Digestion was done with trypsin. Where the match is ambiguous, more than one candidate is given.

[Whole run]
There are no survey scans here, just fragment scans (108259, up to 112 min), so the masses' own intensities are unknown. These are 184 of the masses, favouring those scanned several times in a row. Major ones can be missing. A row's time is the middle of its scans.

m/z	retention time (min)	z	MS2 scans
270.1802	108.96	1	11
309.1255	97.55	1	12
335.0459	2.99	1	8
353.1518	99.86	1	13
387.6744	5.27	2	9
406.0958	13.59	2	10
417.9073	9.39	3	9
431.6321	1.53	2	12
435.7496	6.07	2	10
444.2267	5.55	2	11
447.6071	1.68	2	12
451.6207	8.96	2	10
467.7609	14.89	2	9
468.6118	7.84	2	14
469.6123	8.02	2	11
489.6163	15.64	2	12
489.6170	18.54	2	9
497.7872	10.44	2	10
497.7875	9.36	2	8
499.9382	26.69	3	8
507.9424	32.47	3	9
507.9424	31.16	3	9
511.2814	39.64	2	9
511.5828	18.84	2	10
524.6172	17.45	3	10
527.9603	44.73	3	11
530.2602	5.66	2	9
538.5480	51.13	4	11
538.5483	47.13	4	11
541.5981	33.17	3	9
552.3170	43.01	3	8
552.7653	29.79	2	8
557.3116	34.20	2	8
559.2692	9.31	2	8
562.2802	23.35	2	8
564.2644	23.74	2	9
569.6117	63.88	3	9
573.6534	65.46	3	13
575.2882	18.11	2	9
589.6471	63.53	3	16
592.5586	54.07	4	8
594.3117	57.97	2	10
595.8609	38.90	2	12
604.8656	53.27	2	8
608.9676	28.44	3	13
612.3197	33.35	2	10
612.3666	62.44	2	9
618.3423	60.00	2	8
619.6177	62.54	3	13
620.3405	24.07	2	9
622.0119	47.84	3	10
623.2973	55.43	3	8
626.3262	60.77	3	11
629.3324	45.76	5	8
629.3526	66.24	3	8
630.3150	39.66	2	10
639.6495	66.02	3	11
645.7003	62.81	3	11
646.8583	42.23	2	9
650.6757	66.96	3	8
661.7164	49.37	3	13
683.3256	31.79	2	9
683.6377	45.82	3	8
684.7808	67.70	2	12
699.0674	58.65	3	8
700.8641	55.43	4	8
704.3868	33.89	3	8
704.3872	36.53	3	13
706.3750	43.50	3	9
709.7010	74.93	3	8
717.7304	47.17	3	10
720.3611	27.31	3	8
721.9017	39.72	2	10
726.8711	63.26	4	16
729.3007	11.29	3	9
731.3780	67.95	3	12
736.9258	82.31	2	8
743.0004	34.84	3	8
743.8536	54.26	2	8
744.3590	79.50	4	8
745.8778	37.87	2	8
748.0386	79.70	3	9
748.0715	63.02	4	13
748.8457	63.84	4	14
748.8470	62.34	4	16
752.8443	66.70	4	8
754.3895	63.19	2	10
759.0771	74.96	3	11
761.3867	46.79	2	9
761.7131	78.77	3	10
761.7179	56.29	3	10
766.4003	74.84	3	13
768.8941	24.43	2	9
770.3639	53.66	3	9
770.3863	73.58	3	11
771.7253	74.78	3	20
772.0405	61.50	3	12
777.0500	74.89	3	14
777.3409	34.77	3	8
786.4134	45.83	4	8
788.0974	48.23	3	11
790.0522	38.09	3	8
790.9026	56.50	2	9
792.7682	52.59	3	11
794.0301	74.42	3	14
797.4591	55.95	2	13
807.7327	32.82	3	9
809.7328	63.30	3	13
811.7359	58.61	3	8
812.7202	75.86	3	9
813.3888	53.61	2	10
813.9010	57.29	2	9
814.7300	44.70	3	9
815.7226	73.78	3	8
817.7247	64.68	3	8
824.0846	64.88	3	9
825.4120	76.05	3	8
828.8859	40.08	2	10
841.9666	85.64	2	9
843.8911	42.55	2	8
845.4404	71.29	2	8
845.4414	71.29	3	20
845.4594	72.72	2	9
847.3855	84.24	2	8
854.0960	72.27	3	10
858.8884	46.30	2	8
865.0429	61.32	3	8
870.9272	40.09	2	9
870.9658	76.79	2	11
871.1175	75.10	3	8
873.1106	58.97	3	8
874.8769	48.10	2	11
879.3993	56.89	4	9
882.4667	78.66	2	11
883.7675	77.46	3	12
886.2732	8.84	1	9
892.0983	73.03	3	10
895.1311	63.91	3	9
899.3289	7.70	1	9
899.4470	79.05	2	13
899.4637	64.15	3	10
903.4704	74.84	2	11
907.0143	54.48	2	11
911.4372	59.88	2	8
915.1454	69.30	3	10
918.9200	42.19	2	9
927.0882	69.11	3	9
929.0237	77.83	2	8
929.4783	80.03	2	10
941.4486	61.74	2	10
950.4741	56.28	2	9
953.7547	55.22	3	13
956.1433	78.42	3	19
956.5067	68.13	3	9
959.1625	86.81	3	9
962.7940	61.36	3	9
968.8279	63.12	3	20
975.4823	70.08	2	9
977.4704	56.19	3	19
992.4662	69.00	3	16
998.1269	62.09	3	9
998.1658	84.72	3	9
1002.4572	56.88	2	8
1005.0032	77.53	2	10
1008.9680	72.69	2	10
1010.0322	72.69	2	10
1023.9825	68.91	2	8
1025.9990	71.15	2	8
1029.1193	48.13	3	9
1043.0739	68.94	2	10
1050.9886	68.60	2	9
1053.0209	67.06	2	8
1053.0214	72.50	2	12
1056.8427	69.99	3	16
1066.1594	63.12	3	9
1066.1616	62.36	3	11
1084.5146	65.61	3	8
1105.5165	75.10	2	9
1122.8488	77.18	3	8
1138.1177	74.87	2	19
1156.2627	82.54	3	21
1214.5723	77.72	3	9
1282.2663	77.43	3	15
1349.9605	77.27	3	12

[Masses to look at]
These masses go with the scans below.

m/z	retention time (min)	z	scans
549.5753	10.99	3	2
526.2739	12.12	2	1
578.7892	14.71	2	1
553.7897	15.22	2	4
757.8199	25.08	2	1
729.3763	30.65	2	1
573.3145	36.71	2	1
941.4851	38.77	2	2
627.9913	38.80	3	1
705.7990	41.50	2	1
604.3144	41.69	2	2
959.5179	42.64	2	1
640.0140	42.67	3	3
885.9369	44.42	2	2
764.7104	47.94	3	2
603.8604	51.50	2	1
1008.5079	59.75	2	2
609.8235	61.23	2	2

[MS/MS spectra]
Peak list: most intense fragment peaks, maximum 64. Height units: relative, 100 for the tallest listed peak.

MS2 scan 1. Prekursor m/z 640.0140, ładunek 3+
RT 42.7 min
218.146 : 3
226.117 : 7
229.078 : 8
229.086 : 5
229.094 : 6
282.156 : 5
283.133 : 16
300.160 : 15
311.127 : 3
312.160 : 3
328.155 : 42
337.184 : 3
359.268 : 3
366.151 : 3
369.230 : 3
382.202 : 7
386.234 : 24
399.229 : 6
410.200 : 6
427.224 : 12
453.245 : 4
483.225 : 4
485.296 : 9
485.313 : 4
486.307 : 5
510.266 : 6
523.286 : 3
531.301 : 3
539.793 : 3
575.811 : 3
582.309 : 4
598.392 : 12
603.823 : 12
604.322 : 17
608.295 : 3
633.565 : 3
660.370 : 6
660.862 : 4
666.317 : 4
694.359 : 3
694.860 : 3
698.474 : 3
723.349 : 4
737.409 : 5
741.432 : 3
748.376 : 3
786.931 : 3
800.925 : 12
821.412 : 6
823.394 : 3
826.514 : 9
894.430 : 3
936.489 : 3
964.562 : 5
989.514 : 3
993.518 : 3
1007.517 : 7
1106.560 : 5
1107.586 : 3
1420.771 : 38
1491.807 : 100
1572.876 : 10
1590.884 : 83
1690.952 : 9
ID: GGNVVATIGGEHEVIVPAAK (confidence 99%)
Fragment matches: 218.146 = y(2), 229.094 = b(3), 386.234 = y(4), 410.200 = b(5)-NH3, 427.224 = b(5), 485.313 = y(5), 598.392 = y(6), 603.823 = y(12)^2, 604.322 = y(12)^2 isotope, 660.370 = y(13)^2, 737.409 = y(15)-H2O^2, 786.931 = y(16)-H2O^2, 826.514 = y(8), 1420.771 = y(14), 1491.807 = y(15), 1572.876 = y(16)-H2O, 1590.884 = y(16)

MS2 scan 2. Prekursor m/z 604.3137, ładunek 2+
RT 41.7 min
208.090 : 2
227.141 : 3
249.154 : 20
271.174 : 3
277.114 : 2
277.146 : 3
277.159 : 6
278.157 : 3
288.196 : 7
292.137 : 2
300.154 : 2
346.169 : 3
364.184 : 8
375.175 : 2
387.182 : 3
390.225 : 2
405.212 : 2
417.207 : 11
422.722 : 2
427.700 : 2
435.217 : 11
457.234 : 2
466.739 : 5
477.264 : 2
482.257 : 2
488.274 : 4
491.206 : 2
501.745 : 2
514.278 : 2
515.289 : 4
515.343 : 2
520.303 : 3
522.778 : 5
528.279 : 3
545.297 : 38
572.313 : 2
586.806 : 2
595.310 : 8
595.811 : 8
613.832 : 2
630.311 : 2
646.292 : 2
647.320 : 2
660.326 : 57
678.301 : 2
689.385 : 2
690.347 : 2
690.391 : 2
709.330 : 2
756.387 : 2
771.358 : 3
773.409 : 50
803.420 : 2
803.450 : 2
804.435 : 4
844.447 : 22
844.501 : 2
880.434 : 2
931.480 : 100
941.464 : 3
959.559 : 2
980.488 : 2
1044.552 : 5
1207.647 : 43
ID: YLSALDGAELR (confidence 99%)
Fragment matches: 249.154 = a(2), 271.174 = y(2)-NH3, 277.159 = b(2), 288.196 = y(2), 300.154 = int. ALD, 346.169 = b(3)-H2O, 364.184 = b(3), 387.182 = int. SALD, 417.207 = b(4)-H2O, 422.722 = y(8)^2, 435.217 = b(4), 457.234 = y(9)-H2O^2, 488.274 = y(4), 514.278 = y(10)-NH3^2, 522.778 = y(10)^2, 528.279 = y(5)-NH3, 545.297 = y(5), 595.310 = prec-H2O^2, 595.811 = prec-NH3^2, 660.326 = y(6), 756.387 = y(7)-NH3, 773.409 = y(7), 844.447 = y(8), 931.480 = y(9), 1044.552 = y(10)

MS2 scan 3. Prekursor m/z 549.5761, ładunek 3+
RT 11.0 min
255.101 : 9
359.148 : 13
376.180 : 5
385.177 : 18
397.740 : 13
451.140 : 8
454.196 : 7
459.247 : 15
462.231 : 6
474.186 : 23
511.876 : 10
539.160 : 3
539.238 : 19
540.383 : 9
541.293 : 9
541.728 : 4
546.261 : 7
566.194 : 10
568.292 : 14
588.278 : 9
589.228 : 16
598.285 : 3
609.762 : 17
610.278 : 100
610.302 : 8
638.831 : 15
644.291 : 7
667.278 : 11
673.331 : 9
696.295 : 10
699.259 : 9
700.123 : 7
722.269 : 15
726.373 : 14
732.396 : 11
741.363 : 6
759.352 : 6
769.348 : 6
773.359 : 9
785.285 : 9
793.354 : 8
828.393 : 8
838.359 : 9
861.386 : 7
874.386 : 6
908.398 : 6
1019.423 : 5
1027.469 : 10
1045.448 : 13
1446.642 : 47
ID: EAIDRSDSYAYDNK (confidence 99%)
Fragment matches: 359.148 = y(3)-NH3, 376.180 = y(3), 385.177 = b(7)-H2O^2, 539.238 = y(4), 609.762 = y(10)^2, 610.278 = y(5), 667.278 = y(11)^2, 759.352 = y(13)^2, 769.348 = b(7)-H2O, 773.359 = y(6), 874.386 = b(8), 1019.423 = b(9)-H2O, 1446.642 = y(12)

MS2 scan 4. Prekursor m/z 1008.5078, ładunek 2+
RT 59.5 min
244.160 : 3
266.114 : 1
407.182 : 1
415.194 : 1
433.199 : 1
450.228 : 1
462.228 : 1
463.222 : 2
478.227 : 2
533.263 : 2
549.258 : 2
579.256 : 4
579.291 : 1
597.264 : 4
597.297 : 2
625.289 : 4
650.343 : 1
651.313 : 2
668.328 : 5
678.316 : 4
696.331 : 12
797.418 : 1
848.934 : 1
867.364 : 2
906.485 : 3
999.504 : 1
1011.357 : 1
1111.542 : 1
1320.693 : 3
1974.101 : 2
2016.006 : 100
ID: VGYSAFAPLPESFYKDPK (confidence 90%)
Fragment matches: 478.227 = b(5), 625.289 = b(6), 650.343 = y(5), 678.316 = b(7)-H2O, 696.331 = b(7), 797.418 = y(6), 848.934 = y(15)^2, 906.485 = b(9), 999.504 = prec-H2O^2, 1320.693 = y(11), 2016.006 = prec

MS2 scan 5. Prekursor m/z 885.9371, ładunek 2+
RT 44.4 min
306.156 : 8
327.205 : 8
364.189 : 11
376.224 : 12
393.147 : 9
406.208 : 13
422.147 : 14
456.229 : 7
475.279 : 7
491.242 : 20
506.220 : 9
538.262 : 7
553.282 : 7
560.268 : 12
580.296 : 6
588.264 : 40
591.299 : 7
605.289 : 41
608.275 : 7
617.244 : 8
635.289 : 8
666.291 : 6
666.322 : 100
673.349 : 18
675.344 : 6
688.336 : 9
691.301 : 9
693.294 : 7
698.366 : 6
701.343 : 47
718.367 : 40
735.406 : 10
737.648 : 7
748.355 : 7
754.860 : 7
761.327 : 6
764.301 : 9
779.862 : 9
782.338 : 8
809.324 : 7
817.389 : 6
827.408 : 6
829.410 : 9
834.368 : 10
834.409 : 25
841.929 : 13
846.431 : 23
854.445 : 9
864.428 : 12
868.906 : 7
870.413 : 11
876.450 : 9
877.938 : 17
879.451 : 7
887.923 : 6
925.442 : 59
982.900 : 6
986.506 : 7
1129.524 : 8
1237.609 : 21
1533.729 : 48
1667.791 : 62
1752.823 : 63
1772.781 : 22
ID: VLYDNIQGTTPYC[+57.0215]VK (confidence 99%)
Fragment matches: 376.224 = b(3), 406.208 = y(3), 491.242 = b(4), 506.220 = int. LYDN, 588.264 = b(5)-NH3, 605.289 = b(5), 666.322 = y(5), 701.343 = b(6)-NH3, 718.367 = b(6), 779.862 = y(13)^2, 827.408 = y(14)-H2O^2, 829.410 = b(7)-NH3, 846.431 = b(7), 925.442 = y(8)

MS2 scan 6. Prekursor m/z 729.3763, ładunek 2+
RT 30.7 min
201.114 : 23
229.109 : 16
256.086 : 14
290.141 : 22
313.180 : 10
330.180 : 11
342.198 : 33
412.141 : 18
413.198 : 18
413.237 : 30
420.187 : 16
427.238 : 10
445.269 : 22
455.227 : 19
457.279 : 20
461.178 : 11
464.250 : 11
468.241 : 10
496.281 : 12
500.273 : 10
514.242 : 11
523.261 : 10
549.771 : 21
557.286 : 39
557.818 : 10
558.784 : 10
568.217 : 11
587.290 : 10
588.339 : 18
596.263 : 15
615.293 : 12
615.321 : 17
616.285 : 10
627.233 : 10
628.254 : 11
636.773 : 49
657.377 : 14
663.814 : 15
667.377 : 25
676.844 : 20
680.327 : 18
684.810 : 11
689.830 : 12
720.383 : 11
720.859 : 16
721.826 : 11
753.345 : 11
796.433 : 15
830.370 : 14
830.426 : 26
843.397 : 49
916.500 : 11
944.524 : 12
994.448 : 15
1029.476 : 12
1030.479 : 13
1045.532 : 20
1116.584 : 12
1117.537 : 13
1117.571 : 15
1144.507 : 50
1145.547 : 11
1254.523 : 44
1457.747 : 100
ID: DLIASGADQAAVQAK (confidence 99%)
Fragment matches: 342.198 = b(3), 413.237 = b(4), 445.269 = y(4), 500.273 = b(5), 523.261 = y(11)^2, 549.771 = y(12)-H2O^2, 557.286 = b(6), 558.784 = y(12)^2, 615.321 = y(13)^2, 720.383 = prec-H2O^2, 720.859 = prec-NH3^2, 830.426 = y(8), 1045.532 = y(11), 1116.584 = y(12), 1457.747 = prec

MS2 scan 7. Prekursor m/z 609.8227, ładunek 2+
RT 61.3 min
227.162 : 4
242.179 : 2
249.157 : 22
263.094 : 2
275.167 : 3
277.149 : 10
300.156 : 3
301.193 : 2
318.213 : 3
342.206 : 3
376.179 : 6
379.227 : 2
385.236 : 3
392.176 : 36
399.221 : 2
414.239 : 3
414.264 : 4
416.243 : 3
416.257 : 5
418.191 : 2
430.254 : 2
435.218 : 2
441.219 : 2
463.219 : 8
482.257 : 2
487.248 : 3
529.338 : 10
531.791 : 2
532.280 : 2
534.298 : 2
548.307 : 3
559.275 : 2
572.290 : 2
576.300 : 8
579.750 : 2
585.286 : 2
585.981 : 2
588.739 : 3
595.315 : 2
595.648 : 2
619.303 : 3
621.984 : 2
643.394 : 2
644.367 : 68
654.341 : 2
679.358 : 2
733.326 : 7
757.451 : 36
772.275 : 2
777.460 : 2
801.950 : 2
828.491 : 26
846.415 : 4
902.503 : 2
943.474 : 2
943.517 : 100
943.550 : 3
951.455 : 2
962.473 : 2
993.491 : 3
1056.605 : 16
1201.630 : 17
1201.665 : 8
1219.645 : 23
ID: LYDWNILGPK (confidence 80%)
Fragment matches: 249.157 = a(2), 277.149 = b(2), 301.193 = y(3), 392.176 = b(3), 414.239 = y(7)^2, 414.264 = y(4)
Further peaks fit a co-eluting peptide: YLDALDLQLR/2 at m/z 610.33, with 416.257 = y(3), 529.338 = y(4), 644.367 = y(5), 757.451 = y(6)

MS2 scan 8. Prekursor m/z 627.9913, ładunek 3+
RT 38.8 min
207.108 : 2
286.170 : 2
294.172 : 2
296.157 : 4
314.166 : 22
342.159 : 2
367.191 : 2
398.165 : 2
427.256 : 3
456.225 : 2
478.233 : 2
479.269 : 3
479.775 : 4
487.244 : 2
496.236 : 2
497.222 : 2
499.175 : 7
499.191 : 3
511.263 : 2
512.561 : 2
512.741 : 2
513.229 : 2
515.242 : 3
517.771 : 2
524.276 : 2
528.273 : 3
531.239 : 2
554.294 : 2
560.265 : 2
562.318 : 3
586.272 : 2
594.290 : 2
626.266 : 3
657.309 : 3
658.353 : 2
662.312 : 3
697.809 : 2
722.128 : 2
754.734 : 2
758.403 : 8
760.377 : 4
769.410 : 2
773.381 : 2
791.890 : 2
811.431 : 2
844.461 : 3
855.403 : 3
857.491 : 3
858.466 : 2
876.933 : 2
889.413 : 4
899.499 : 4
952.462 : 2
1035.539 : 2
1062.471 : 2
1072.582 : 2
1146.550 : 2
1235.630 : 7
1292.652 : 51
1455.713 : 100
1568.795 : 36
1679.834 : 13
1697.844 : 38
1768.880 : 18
ID: LAEIYGYDISRPATNAK (confidence 99%)
Fragment matches: 286.170 = a(3), 296.157 = b(3)-H2O, 314.166 = b(3), 427.256 = b(4), 479.269 = y(9)^2, 487.244 = y(5)-NH3, 528.273 = y(10)-NH3^2, 844.461 = y(8), 1072.582 = y(10), 1235.630 = y(11), 1292.652 = y(12), 1455.713 = y(13), 1568.795 = y(14), 1679.834 = y(15)-H2O, 1697.844 = y(15), 1768.880 = y(16)

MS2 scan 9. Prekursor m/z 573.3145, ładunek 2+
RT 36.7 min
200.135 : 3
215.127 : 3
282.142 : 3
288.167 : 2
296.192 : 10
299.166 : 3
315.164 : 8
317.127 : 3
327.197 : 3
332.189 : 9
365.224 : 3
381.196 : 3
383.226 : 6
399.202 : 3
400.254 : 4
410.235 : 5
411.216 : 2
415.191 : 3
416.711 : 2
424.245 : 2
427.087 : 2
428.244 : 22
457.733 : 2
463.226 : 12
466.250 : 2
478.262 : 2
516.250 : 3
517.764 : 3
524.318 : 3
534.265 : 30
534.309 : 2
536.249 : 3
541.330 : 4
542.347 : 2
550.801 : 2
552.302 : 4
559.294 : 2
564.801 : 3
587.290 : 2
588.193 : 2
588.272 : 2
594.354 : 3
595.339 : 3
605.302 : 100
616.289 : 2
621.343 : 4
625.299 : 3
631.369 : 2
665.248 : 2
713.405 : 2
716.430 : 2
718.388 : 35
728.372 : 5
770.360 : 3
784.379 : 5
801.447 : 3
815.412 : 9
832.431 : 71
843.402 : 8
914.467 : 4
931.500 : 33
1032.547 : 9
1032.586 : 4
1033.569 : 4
ID: unidentified

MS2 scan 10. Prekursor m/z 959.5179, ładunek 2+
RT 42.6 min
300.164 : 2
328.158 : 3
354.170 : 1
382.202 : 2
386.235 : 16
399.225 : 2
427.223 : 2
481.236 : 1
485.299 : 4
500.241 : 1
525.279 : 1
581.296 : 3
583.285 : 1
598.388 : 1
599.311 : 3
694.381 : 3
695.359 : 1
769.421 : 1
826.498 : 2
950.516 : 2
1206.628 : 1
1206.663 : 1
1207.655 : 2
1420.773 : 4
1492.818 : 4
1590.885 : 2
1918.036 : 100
The same neutral mass as scan 1, at another charge and at about the same time. Shared peaks include scan 1's b(5), y(4), y(6), y(8), y(14) and y(16).
ID: GGNVVATIGGEHEVIVPAAK (confidence 99%)
Fragment matches: 300.164 = a(4), 328.158 = b(4), 386.235 = y(4), 427.223 = b(5), 481.236 = b(6)-NH3, 485.299 = y(5), 581.296 = b(7)-H2O, 598.388 = y(6), 599.311 = b(7), 694.381 = b(8)-H2O, 695.359 = b(8)-NH3, 769.421 = b(9), 826.498 = y(8), 950.516 = prec-H2O^2, 1206.663 = y(12), 1420.773 = y(14), 1590.885 = y(16), 1918.036 = prec

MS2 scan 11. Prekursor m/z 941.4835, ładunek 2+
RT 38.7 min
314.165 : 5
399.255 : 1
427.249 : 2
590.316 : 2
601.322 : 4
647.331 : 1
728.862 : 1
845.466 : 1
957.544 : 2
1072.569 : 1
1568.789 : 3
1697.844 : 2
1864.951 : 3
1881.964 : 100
Same neutral mass as scan 8, in a different charge state and at about the same time. Shared peaks include that scan's b(3), b(4), y(10), y(14) and y(15).
ID: LAEIYGYDISRPATNAK (confidence 99%)
Fragment matches: 314.165 = b(3), 399.255 = a(4), 427.249 = b(4), 590.316 = b(5), 601.322 = y(6), 647.331 = b(6), 957.544 = y(9), 1072.569 = y(10), 1568.789 = y(14), 1697.844 = y(15)

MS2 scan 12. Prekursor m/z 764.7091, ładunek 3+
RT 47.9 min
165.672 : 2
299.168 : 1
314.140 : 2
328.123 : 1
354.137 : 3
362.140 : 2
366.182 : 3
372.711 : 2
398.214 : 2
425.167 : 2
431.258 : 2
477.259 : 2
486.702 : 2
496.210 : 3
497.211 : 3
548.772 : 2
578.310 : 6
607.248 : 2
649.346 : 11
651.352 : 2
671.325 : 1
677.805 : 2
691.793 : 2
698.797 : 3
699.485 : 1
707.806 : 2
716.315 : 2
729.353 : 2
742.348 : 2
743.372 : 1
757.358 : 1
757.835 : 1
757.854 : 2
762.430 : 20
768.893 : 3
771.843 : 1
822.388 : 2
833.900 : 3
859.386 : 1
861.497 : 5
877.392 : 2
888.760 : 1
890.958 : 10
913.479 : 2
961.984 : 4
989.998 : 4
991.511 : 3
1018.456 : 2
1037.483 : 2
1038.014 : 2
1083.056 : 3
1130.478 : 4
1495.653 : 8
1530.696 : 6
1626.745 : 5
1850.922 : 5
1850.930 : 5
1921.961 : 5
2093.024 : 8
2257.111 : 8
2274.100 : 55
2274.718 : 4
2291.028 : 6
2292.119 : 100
ID: QANGAALMHYGDTTVLATATASK (confidence 99%)
Fragment matches: 314.140 = b(3), 354.137 = b(4)-NH3, 372.711 = y(8)-H2O^2, 425.167 = b(5)-NH3, 431.258 = y(9)^2, 477.259 = y(5), 496.210 = b(6)-NH3, 578.310 = y(6), 649.346 = y(7), 707.806 = b(14)-NH3^2, 716.315 = b(14)^2, 757.358 = b(8), 762.430 = y(8), 822.388 = b(16)^2, 833.900 = y(16)^2, 861.497 = y(9), 877.392 = b(9)-NH3, 989.998 = y(20)^2, 1038.014 = y(21)-H2O^2, 1530.696 = b(15), 1626.745 = b(16)-NH3, 1850.930 = y(18), 1921.961 = y(19), 2093.024 = y(21), 2292.119 = prec

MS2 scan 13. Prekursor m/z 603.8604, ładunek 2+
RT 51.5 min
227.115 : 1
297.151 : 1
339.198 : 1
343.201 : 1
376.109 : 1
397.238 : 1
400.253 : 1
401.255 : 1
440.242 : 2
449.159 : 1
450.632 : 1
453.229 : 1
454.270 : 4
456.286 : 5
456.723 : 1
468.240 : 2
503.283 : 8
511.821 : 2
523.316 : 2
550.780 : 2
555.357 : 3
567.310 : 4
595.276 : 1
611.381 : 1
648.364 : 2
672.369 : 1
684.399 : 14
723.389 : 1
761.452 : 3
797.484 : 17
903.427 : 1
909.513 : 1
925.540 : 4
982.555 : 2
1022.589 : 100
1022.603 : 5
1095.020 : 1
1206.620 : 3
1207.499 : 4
ID: AIPQLEVIRPA (confidence 99%)
Fragment matches: 339.198 = int. IPQ, 343.201 = y(3), 454.270 = y(8)-H2O^2, 456.286 = y(4), 468.240 = int. PQLE, 503.283 = y(9)-NH3^2, 523.316 = b(5), 555.357 = y(5), 567.310 = int. PQLEV, 684.399 = y(6), 797.484 = y(7), 925.540 = y(8), 1022.603 = y(9)

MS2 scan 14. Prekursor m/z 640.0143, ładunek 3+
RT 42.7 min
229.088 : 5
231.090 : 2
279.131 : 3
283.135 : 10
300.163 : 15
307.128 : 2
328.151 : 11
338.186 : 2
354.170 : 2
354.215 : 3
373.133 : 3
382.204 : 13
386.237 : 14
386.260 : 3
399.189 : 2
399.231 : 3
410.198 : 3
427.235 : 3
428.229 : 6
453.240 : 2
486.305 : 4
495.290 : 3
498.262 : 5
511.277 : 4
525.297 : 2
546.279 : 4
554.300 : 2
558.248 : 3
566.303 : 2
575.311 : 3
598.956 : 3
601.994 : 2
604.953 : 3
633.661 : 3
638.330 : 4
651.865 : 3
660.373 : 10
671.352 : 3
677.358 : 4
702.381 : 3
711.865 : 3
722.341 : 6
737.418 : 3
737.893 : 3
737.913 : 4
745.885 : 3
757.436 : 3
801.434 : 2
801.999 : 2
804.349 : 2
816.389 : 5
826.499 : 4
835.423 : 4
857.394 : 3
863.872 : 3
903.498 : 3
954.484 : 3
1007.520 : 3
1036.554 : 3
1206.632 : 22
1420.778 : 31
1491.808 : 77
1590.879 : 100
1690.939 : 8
The same neutral mass as scan 10, at another charge and at about the same time. Shared peaks include scan 10's y(4), y(8), y(14) and y(16).
ID: GGNVVATIGGEHEVIVPAAK (confidence 90%)
Fragment matches: 229.088 = b(3), 386.237 = y(4), 399.231 = a(5), 410.198 = b(5)-NH3, 427.235 = b(5), 498.262 = b(6), 566.303 = y(11)-H2O^2, 575.311 = y(11)^2, 651.865 = y(13)-NH3^2, 660.373 = y(13)^2, 702.381 = y(14)-NH3^2, 737.418 = y(15)-H2O^2, 737.893 = y(15)-NH3^2, 826.499 = y(8), 1206.632 = y(12), 1420.778 = y(14), 1491.808 = y(15), 1590.879 = y(16)

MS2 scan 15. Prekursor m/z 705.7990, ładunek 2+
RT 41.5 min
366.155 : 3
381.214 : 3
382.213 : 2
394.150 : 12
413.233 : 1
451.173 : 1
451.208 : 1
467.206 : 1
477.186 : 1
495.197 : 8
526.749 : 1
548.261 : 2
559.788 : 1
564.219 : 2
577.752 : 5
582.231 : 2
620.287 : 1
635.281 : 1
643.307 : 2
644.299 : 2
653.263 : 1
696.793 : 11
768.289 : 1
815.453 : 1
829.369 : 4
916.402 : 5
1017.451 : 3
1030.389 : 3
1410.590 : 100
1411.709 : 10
ID: C[+39.9949]IHTSADFDYAK (confidence 75%)
Fragment matches: 366.155 = a(3), 381.214 = y(3), 394.150 = b(3), 467.206 = a(4), 477.186 = b(4)-H2O, 495.197 = b(4), 564.219 = b(5)-H2O, 577.752 = y(10)^2, 582.231 = b(5), 643.307 = y(5), 653.263 = b(6), 696.793 = prec-H2O^2, 768.289 = b(7), 829.369 = y(7), 916.402 = y(8), 1017.451 = y(9), 1030.389 = b(9), 1410.590 = prec

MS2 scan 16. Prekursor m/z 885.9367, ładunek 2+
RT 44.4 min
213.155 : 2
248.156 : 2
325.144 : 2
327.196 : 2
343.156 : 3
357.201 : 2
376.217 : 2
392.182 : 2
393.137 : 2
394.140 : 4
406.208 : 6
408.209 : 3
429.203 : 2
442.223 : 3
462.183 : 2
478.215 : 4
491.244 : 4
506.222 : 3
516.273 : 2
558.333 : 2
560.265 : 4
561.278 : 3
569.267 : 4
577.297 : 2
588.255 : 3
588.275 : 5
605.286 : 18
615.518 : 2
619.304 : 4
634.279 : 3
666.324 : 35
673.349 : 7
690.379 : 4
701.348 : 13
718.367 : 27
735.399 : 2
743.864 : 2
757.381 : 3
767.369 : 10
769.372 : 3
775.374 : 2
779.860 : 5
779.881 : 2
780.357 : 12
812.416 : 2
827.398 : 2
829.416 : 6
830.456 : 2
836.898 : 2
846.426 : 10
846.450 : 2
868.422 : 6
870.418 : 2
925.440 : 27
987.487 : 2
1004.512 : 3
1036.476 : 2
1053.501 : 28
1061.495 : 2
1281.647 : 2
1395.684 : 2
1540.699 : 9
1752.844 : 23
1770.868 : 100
The same precursor as scan 5 and at about the same time. Recurring here: scan 5's b(4), b(5), b(6), b(7), y(3), y(5), y(8) and y(13)^2.
ID: VLYDNIQGTTPYC[+57.0215]VK (confidence 99%)
Fragment matches: 213.155 = b(2), 343.156 = int. DNI, 376.217 = b(3), 393.137 = int. YDN, 406.208 = y(3), 491.244 = b(4), 506.222 = int. LYDN, 569.267 = y(4), 577.297 = a(5), 588.275 = b(5)-NH3, 605.286 = b(5), 666.324 = y(5), 690.379 = a(6), 701.348 = b(6)-NH3, 718.367 = b(6), 767.369 = y(6), 779.860 = y(13)^2, 827.398 = y(14)-H2O^2, 829.416 = b(7)-NH3, 846.426 = b(7), 868.422 = y(7), 925.440 = y(8), 987.487 = b(9)-NH3, 1004.512 = b(9), 1036.476 = y(9)-NH3, 1053.501 = y(9), 1540.699 = y(13)-H2O, 1770.868 = prec

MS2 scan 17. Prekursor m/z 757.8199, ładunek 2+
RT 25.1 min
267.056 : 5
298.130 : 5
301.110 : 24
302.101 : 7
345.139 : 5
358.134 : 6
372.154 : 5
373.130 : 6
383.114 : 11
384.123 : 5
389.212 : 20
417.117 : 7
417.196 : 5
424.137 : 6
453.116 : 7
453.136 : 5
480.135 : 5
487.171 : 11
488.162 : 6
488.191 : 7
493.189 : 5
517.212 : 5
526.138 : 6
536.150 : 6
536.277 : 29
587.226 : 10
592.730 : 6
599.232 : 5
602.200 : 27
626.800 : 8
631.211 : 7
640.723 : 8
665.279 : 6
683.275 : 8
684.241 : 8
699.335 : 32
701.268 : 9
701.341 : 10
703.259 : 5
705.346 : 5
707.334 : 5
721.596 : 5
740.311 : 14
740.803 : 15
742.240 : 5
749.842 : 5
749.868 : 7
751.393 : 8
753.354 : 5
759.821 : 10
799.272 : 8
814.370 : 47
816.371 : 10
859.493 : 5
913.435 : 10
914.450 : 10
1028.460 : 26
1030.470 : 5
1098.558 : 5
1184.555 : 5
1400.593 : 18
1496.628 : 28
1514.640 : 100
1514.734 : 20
ID: NADGEDVDYFGGQK (confidence 99%)
Fragment matches: 301.110 = b(3), 358.134 = b(4), 373.130 = int. ADGE, 389.212 = y(4), 487.171 = b(5), 493.189 = int. DVDY, 536.277 = y(5), 602.200 = b(6), 665.279 = y(12)^2, 684.241 = b(7)-NH3, 699.335 = y(6), 701.268 = b(7), 799.272 = b(8)-NH3, 814.370 = y(7), 913.435 = y(8), 1028.460 = y(9), 1400.593 = y(13)

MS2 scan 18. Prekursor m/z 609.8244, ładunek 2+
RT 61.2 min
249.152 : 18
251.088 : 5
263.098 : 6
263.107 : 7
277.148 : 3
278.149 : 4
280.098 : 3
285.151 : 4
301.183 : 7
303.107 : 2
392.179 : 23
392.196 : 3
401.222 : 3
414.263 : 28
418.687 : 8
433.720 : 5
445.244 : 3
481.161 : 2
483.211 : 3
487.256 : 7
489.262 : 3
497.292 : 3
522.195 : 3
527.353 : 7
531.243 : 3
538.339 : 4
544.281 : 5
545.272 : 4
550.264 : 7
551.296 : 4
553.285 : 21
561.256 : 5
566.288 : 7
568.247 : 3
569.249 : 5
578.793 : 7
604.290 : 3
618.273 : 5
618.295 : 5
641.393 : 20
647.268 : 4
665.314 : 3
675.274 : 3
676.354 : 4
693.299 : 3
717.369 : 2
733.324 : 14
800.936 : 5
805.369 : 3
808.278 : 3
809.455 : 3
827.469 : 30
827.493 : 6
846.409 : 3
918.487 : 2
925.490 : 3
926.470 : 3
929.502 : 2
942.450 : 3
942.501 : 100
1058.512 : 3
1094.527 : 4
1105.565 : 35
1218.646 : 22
ID: LYDWNILGPK (confidence 99%)
Fragment matches: 301.183 = y(3), 392.179 = b(3), 527.353 = y(5), 544.281 = y(9)-H2O^2, 553.285 = y(9)^2, 641.393 = y(6), 675.274 = b(5)-NH3, 827.469 = y(7), 942.501 = y(8), 1105.565 = y(9), 1218.646 = prec

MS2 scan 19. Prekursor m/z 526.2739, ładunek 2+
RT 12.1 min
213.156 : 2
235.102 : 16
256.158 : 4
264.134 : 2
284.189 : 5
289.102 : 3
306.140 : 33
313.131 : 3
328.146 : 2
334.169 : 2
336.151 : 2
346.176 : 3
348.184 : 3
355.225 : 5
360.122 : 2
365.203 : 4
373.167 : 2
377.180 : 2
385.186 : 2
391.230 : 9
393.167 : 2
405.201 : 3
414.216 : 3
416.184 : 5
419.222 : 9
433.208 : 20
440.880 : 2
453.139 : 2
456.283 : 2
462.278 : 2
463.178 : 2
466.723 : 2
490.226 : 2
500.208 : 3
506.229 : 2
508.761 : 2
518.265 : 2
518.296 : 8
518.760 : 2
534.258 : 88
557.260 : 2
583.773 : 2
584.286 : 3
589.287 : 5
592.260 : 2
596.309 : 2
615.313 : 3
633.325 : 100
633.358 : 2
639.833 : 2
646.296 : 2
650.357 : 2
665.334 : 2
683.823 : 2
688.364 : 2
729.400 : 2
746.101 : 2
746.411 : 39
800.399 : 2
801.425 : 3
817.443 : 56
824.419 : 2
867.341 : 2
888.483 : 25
ID: YAALVTSGNR (confidence 99%)
Fragment matches: 213.156 = int. LV, 235.102 = b(2), 306.140 = b(3), 346.176 = y(3), 365.203 = y(7)-NH3^2, 391.230 = a(4), 416.184 = y(4)-NH3, 419.222 = b(4), 433.208 = y(4), 518.296 = b(5), 534.258 = y(5), 615.313 = y(6)-H2O, 633.325 = y(6), 688.364 = b(7)-H2O, 746.411 = y(7), 817.443 = y(8), 888.483 = y(9)

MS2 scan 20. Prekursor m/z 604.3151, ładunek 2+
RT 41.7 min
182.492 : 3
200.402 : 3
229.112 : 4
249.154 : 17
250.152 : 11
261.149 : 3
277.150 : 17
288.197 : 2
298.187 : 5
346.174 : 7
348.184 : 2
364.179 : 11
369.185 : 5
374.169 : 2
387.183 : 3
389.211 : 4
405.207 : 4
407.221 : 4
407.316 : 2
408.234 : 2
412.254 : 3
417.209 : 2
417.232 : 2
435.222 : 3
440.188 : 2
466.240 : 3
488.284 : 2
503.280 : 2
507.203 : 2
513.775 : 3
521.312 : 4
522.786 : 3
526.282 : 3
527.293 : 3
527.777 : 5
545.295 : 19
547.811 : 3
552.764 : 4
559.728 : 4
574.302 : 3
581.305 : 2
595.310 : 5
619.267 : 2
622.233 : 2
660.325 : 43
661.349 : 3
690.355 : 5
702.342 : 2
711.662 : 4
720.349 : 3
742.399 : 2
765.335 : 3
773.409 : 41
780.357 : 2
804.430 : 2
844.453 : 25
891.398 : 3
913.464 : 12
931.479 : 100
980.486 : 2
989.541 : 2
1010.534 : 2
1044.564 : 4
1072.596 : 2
The same precursor as scan 2 and at about the same time. Recurring here: scan 2's y(4), y(5), y(6), y(7), y(8), y(9), y(10) and y(10)^2.
ID: YLSALDGAELR (confidence 99%)
Fragment matches: 249.154 = a(2), 277.150 = b(2), 288.197 = y(2), 346.174 = b(3)-H2O, 364.179 = b(3), 387.183 = int. SALD, 417.209 = b(4)-H2O, 435.222 = b(4), 466.240 = y(9)^2, 488.284 = y(4), 513.775 = y(10)-H2O^2, 522.786 = y(10)^2, 527.293 = y(5)-H2O, 545.295 = y(5), 595.310 = prec-H2O^2, 660.325 = y(6), 702.342 = b(7)-H2O, 720.349 = b(7), 773.409 = y(7), 844.453 = y(8), 913.464 = y(9)-H2O, 931.479 = y(9), 1044.564 = y(10)

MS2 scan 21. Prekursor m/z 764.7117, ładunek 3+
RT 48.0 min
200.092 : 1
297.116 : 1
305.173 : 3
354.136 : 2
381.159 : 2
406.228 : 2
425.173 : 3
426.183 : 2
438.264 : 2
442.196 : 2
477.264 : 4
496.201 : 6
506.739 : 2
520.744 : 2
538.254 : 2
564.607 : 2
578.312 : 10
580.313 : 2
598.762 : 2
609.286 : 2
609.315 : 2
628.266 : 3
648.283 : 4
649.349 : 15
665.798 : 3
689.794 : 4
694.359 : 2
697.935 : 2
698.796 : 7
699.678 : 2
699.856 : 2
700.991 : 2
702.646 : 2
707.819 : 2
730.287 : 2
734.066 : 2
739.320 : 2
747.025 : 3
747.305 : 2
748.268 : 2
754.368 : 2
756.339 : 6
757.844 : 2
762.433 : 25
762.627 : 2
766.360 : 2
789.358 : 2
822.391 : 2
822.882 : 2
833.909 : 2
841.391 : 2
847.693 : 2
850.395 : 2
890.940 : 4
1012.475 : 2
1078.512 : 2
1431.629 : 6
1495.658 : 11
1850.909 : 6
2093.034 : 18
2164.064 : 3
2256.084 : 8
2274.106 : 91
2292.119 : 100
Same precursor as scan 12 and at about the same time. Recurring here: scan 12's b(16)^2, y(5), y(6), y(7), y(8), y(16)^2, y(18) and y(21).
ID: QANGAALMHYGDTTVLATATASK (confidence 99%)
Fragment matches: 297.116 = b(3)-NH3, 354.136 = b(4)-NH3, 406.228 = y(4), 425.173 = b(5)-NH3, 477.264 = y(5), 578.312 = y(6), 609.315 = y(13)-H2O^2, 649.349 = y(7), 665.798 = b(13)^2, 699.856 = y(14)^2, 762.433 = y(8), 822.391 = b(16)^2, 833.909 = y(16)^2, 1431.629 = b(14), 1850.909 = y(18), 2093.034 = y(21), 2164.064 = y(22), 2292.119 = prec

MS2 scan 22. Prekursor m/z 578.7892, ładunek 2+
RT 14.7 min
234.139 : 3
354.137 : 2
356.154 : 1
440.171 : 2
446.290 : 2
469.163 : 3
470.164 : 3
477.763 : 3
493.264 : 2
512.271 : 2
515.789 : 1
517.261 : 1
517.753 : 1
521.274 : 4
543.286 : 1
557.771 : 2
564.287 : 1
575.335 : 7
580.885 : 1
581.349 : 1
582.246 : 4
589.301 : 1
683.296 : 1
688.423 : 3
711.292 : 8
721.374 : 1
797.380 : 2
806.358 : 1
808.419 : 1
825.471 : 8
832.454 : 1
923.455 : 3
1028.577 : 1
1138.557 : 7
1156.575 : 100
ID: DSEHIELVSK (confidence 99%)
Fragment matches: 234.139 = y(2), 354.137 = int. SEH, 356.154 = b(6)^2, 446.290 = y(4), 469.163 = b(4), 477.763 = y(8)^2, 512.271 = y(9)-H2O^2, 521.274 = y(9)^2, 575.335 = y(5), 582.246 = b(5), 683.296 = a(6), 688.423 = y(6), 711.292 = b(6), 806.358 = b(7)-H2O, 825.471 = y(7), 923.455 = b(8), 1156.575 = prec

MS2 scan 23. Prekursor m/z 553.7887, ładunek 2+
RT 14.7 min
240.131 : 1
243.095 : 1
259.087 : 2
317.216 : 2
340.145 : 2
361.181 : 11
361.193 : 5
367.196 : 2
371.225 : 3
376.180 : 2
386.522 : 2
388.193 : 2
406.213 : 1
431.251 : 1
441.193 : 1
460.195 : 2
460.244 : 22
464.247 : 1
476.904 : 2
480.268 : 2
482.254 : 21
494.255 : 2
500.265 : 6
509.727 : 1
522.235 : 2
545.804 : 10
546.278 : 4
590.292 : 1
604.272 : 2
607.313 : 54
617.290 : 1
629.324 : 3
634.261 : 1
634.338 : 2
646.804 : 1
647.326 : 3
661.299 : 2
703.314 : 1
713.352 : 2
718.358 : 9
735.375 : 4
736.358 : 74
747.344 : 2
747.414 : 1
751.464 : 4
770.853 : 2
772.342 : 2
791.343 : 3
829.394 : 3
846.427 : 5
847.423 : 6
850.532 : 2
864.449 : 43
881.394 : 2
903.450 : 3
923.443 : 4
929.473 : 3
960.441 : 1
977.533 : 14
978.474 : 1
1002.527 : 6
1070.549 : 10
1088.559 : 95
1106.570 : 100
ID: ELKEFVADR (confidence 99%)
Fragment matches: 361.181 = y(3), 371.225 = b(3), 376.180 = int. EFV, 460.244 = y(4), 480.268 = y(8)-H2O^2, 482.254 = b(4)-H2O, 500.265 = b(4), 590.292 = y(5)-NH3, 607.313 = y(5), 629.324 = b(5)-H2O, 647.326 = b(5), 736.358 = y(6), 846.427 = y(7)-H2O, 847.423 = y(7)-NH3, 864.449 = y(7), 977.533 = y(8), 1106.570 = prec

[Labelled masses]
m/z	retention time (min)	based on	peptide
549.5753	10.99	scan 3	EAIDRSDSYAYDNK
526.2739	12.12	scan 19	YAALVTSGNR
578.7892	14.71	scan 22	DSEHIELVSK
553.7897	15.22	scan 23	ELKEFVADR
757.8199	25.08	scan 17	NADGEDVDYFGGQK
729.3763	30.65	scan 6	DLIASGADQAAVQAK
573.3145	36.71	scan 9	unknown
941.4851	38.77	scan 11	LAEIYGYDISRPATNAK
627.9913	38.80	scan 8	LAEIYGYDISRPATNAK
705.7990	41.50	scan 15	C[+39.9949]IHTSADFDYAK (uncertain)
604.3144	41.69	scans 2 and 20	YLSALDGAELR
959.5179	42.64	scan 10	GGNVVATIGGEHEVIVPAAK
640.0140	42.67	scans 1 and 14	GGNVVATIGGEHEVIVPAAK
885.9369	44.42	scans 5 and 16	VLYDNIQGTTPYC[+57.0215]VK
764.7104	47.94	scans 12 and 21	QANGAALMHYGDTTVLATATASK
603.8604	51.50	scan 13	AIPQLEVIRPA
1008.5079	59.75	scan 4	VGYSAFAPLPESFYKDPK
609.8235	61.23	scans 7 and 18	LYDWNILGPK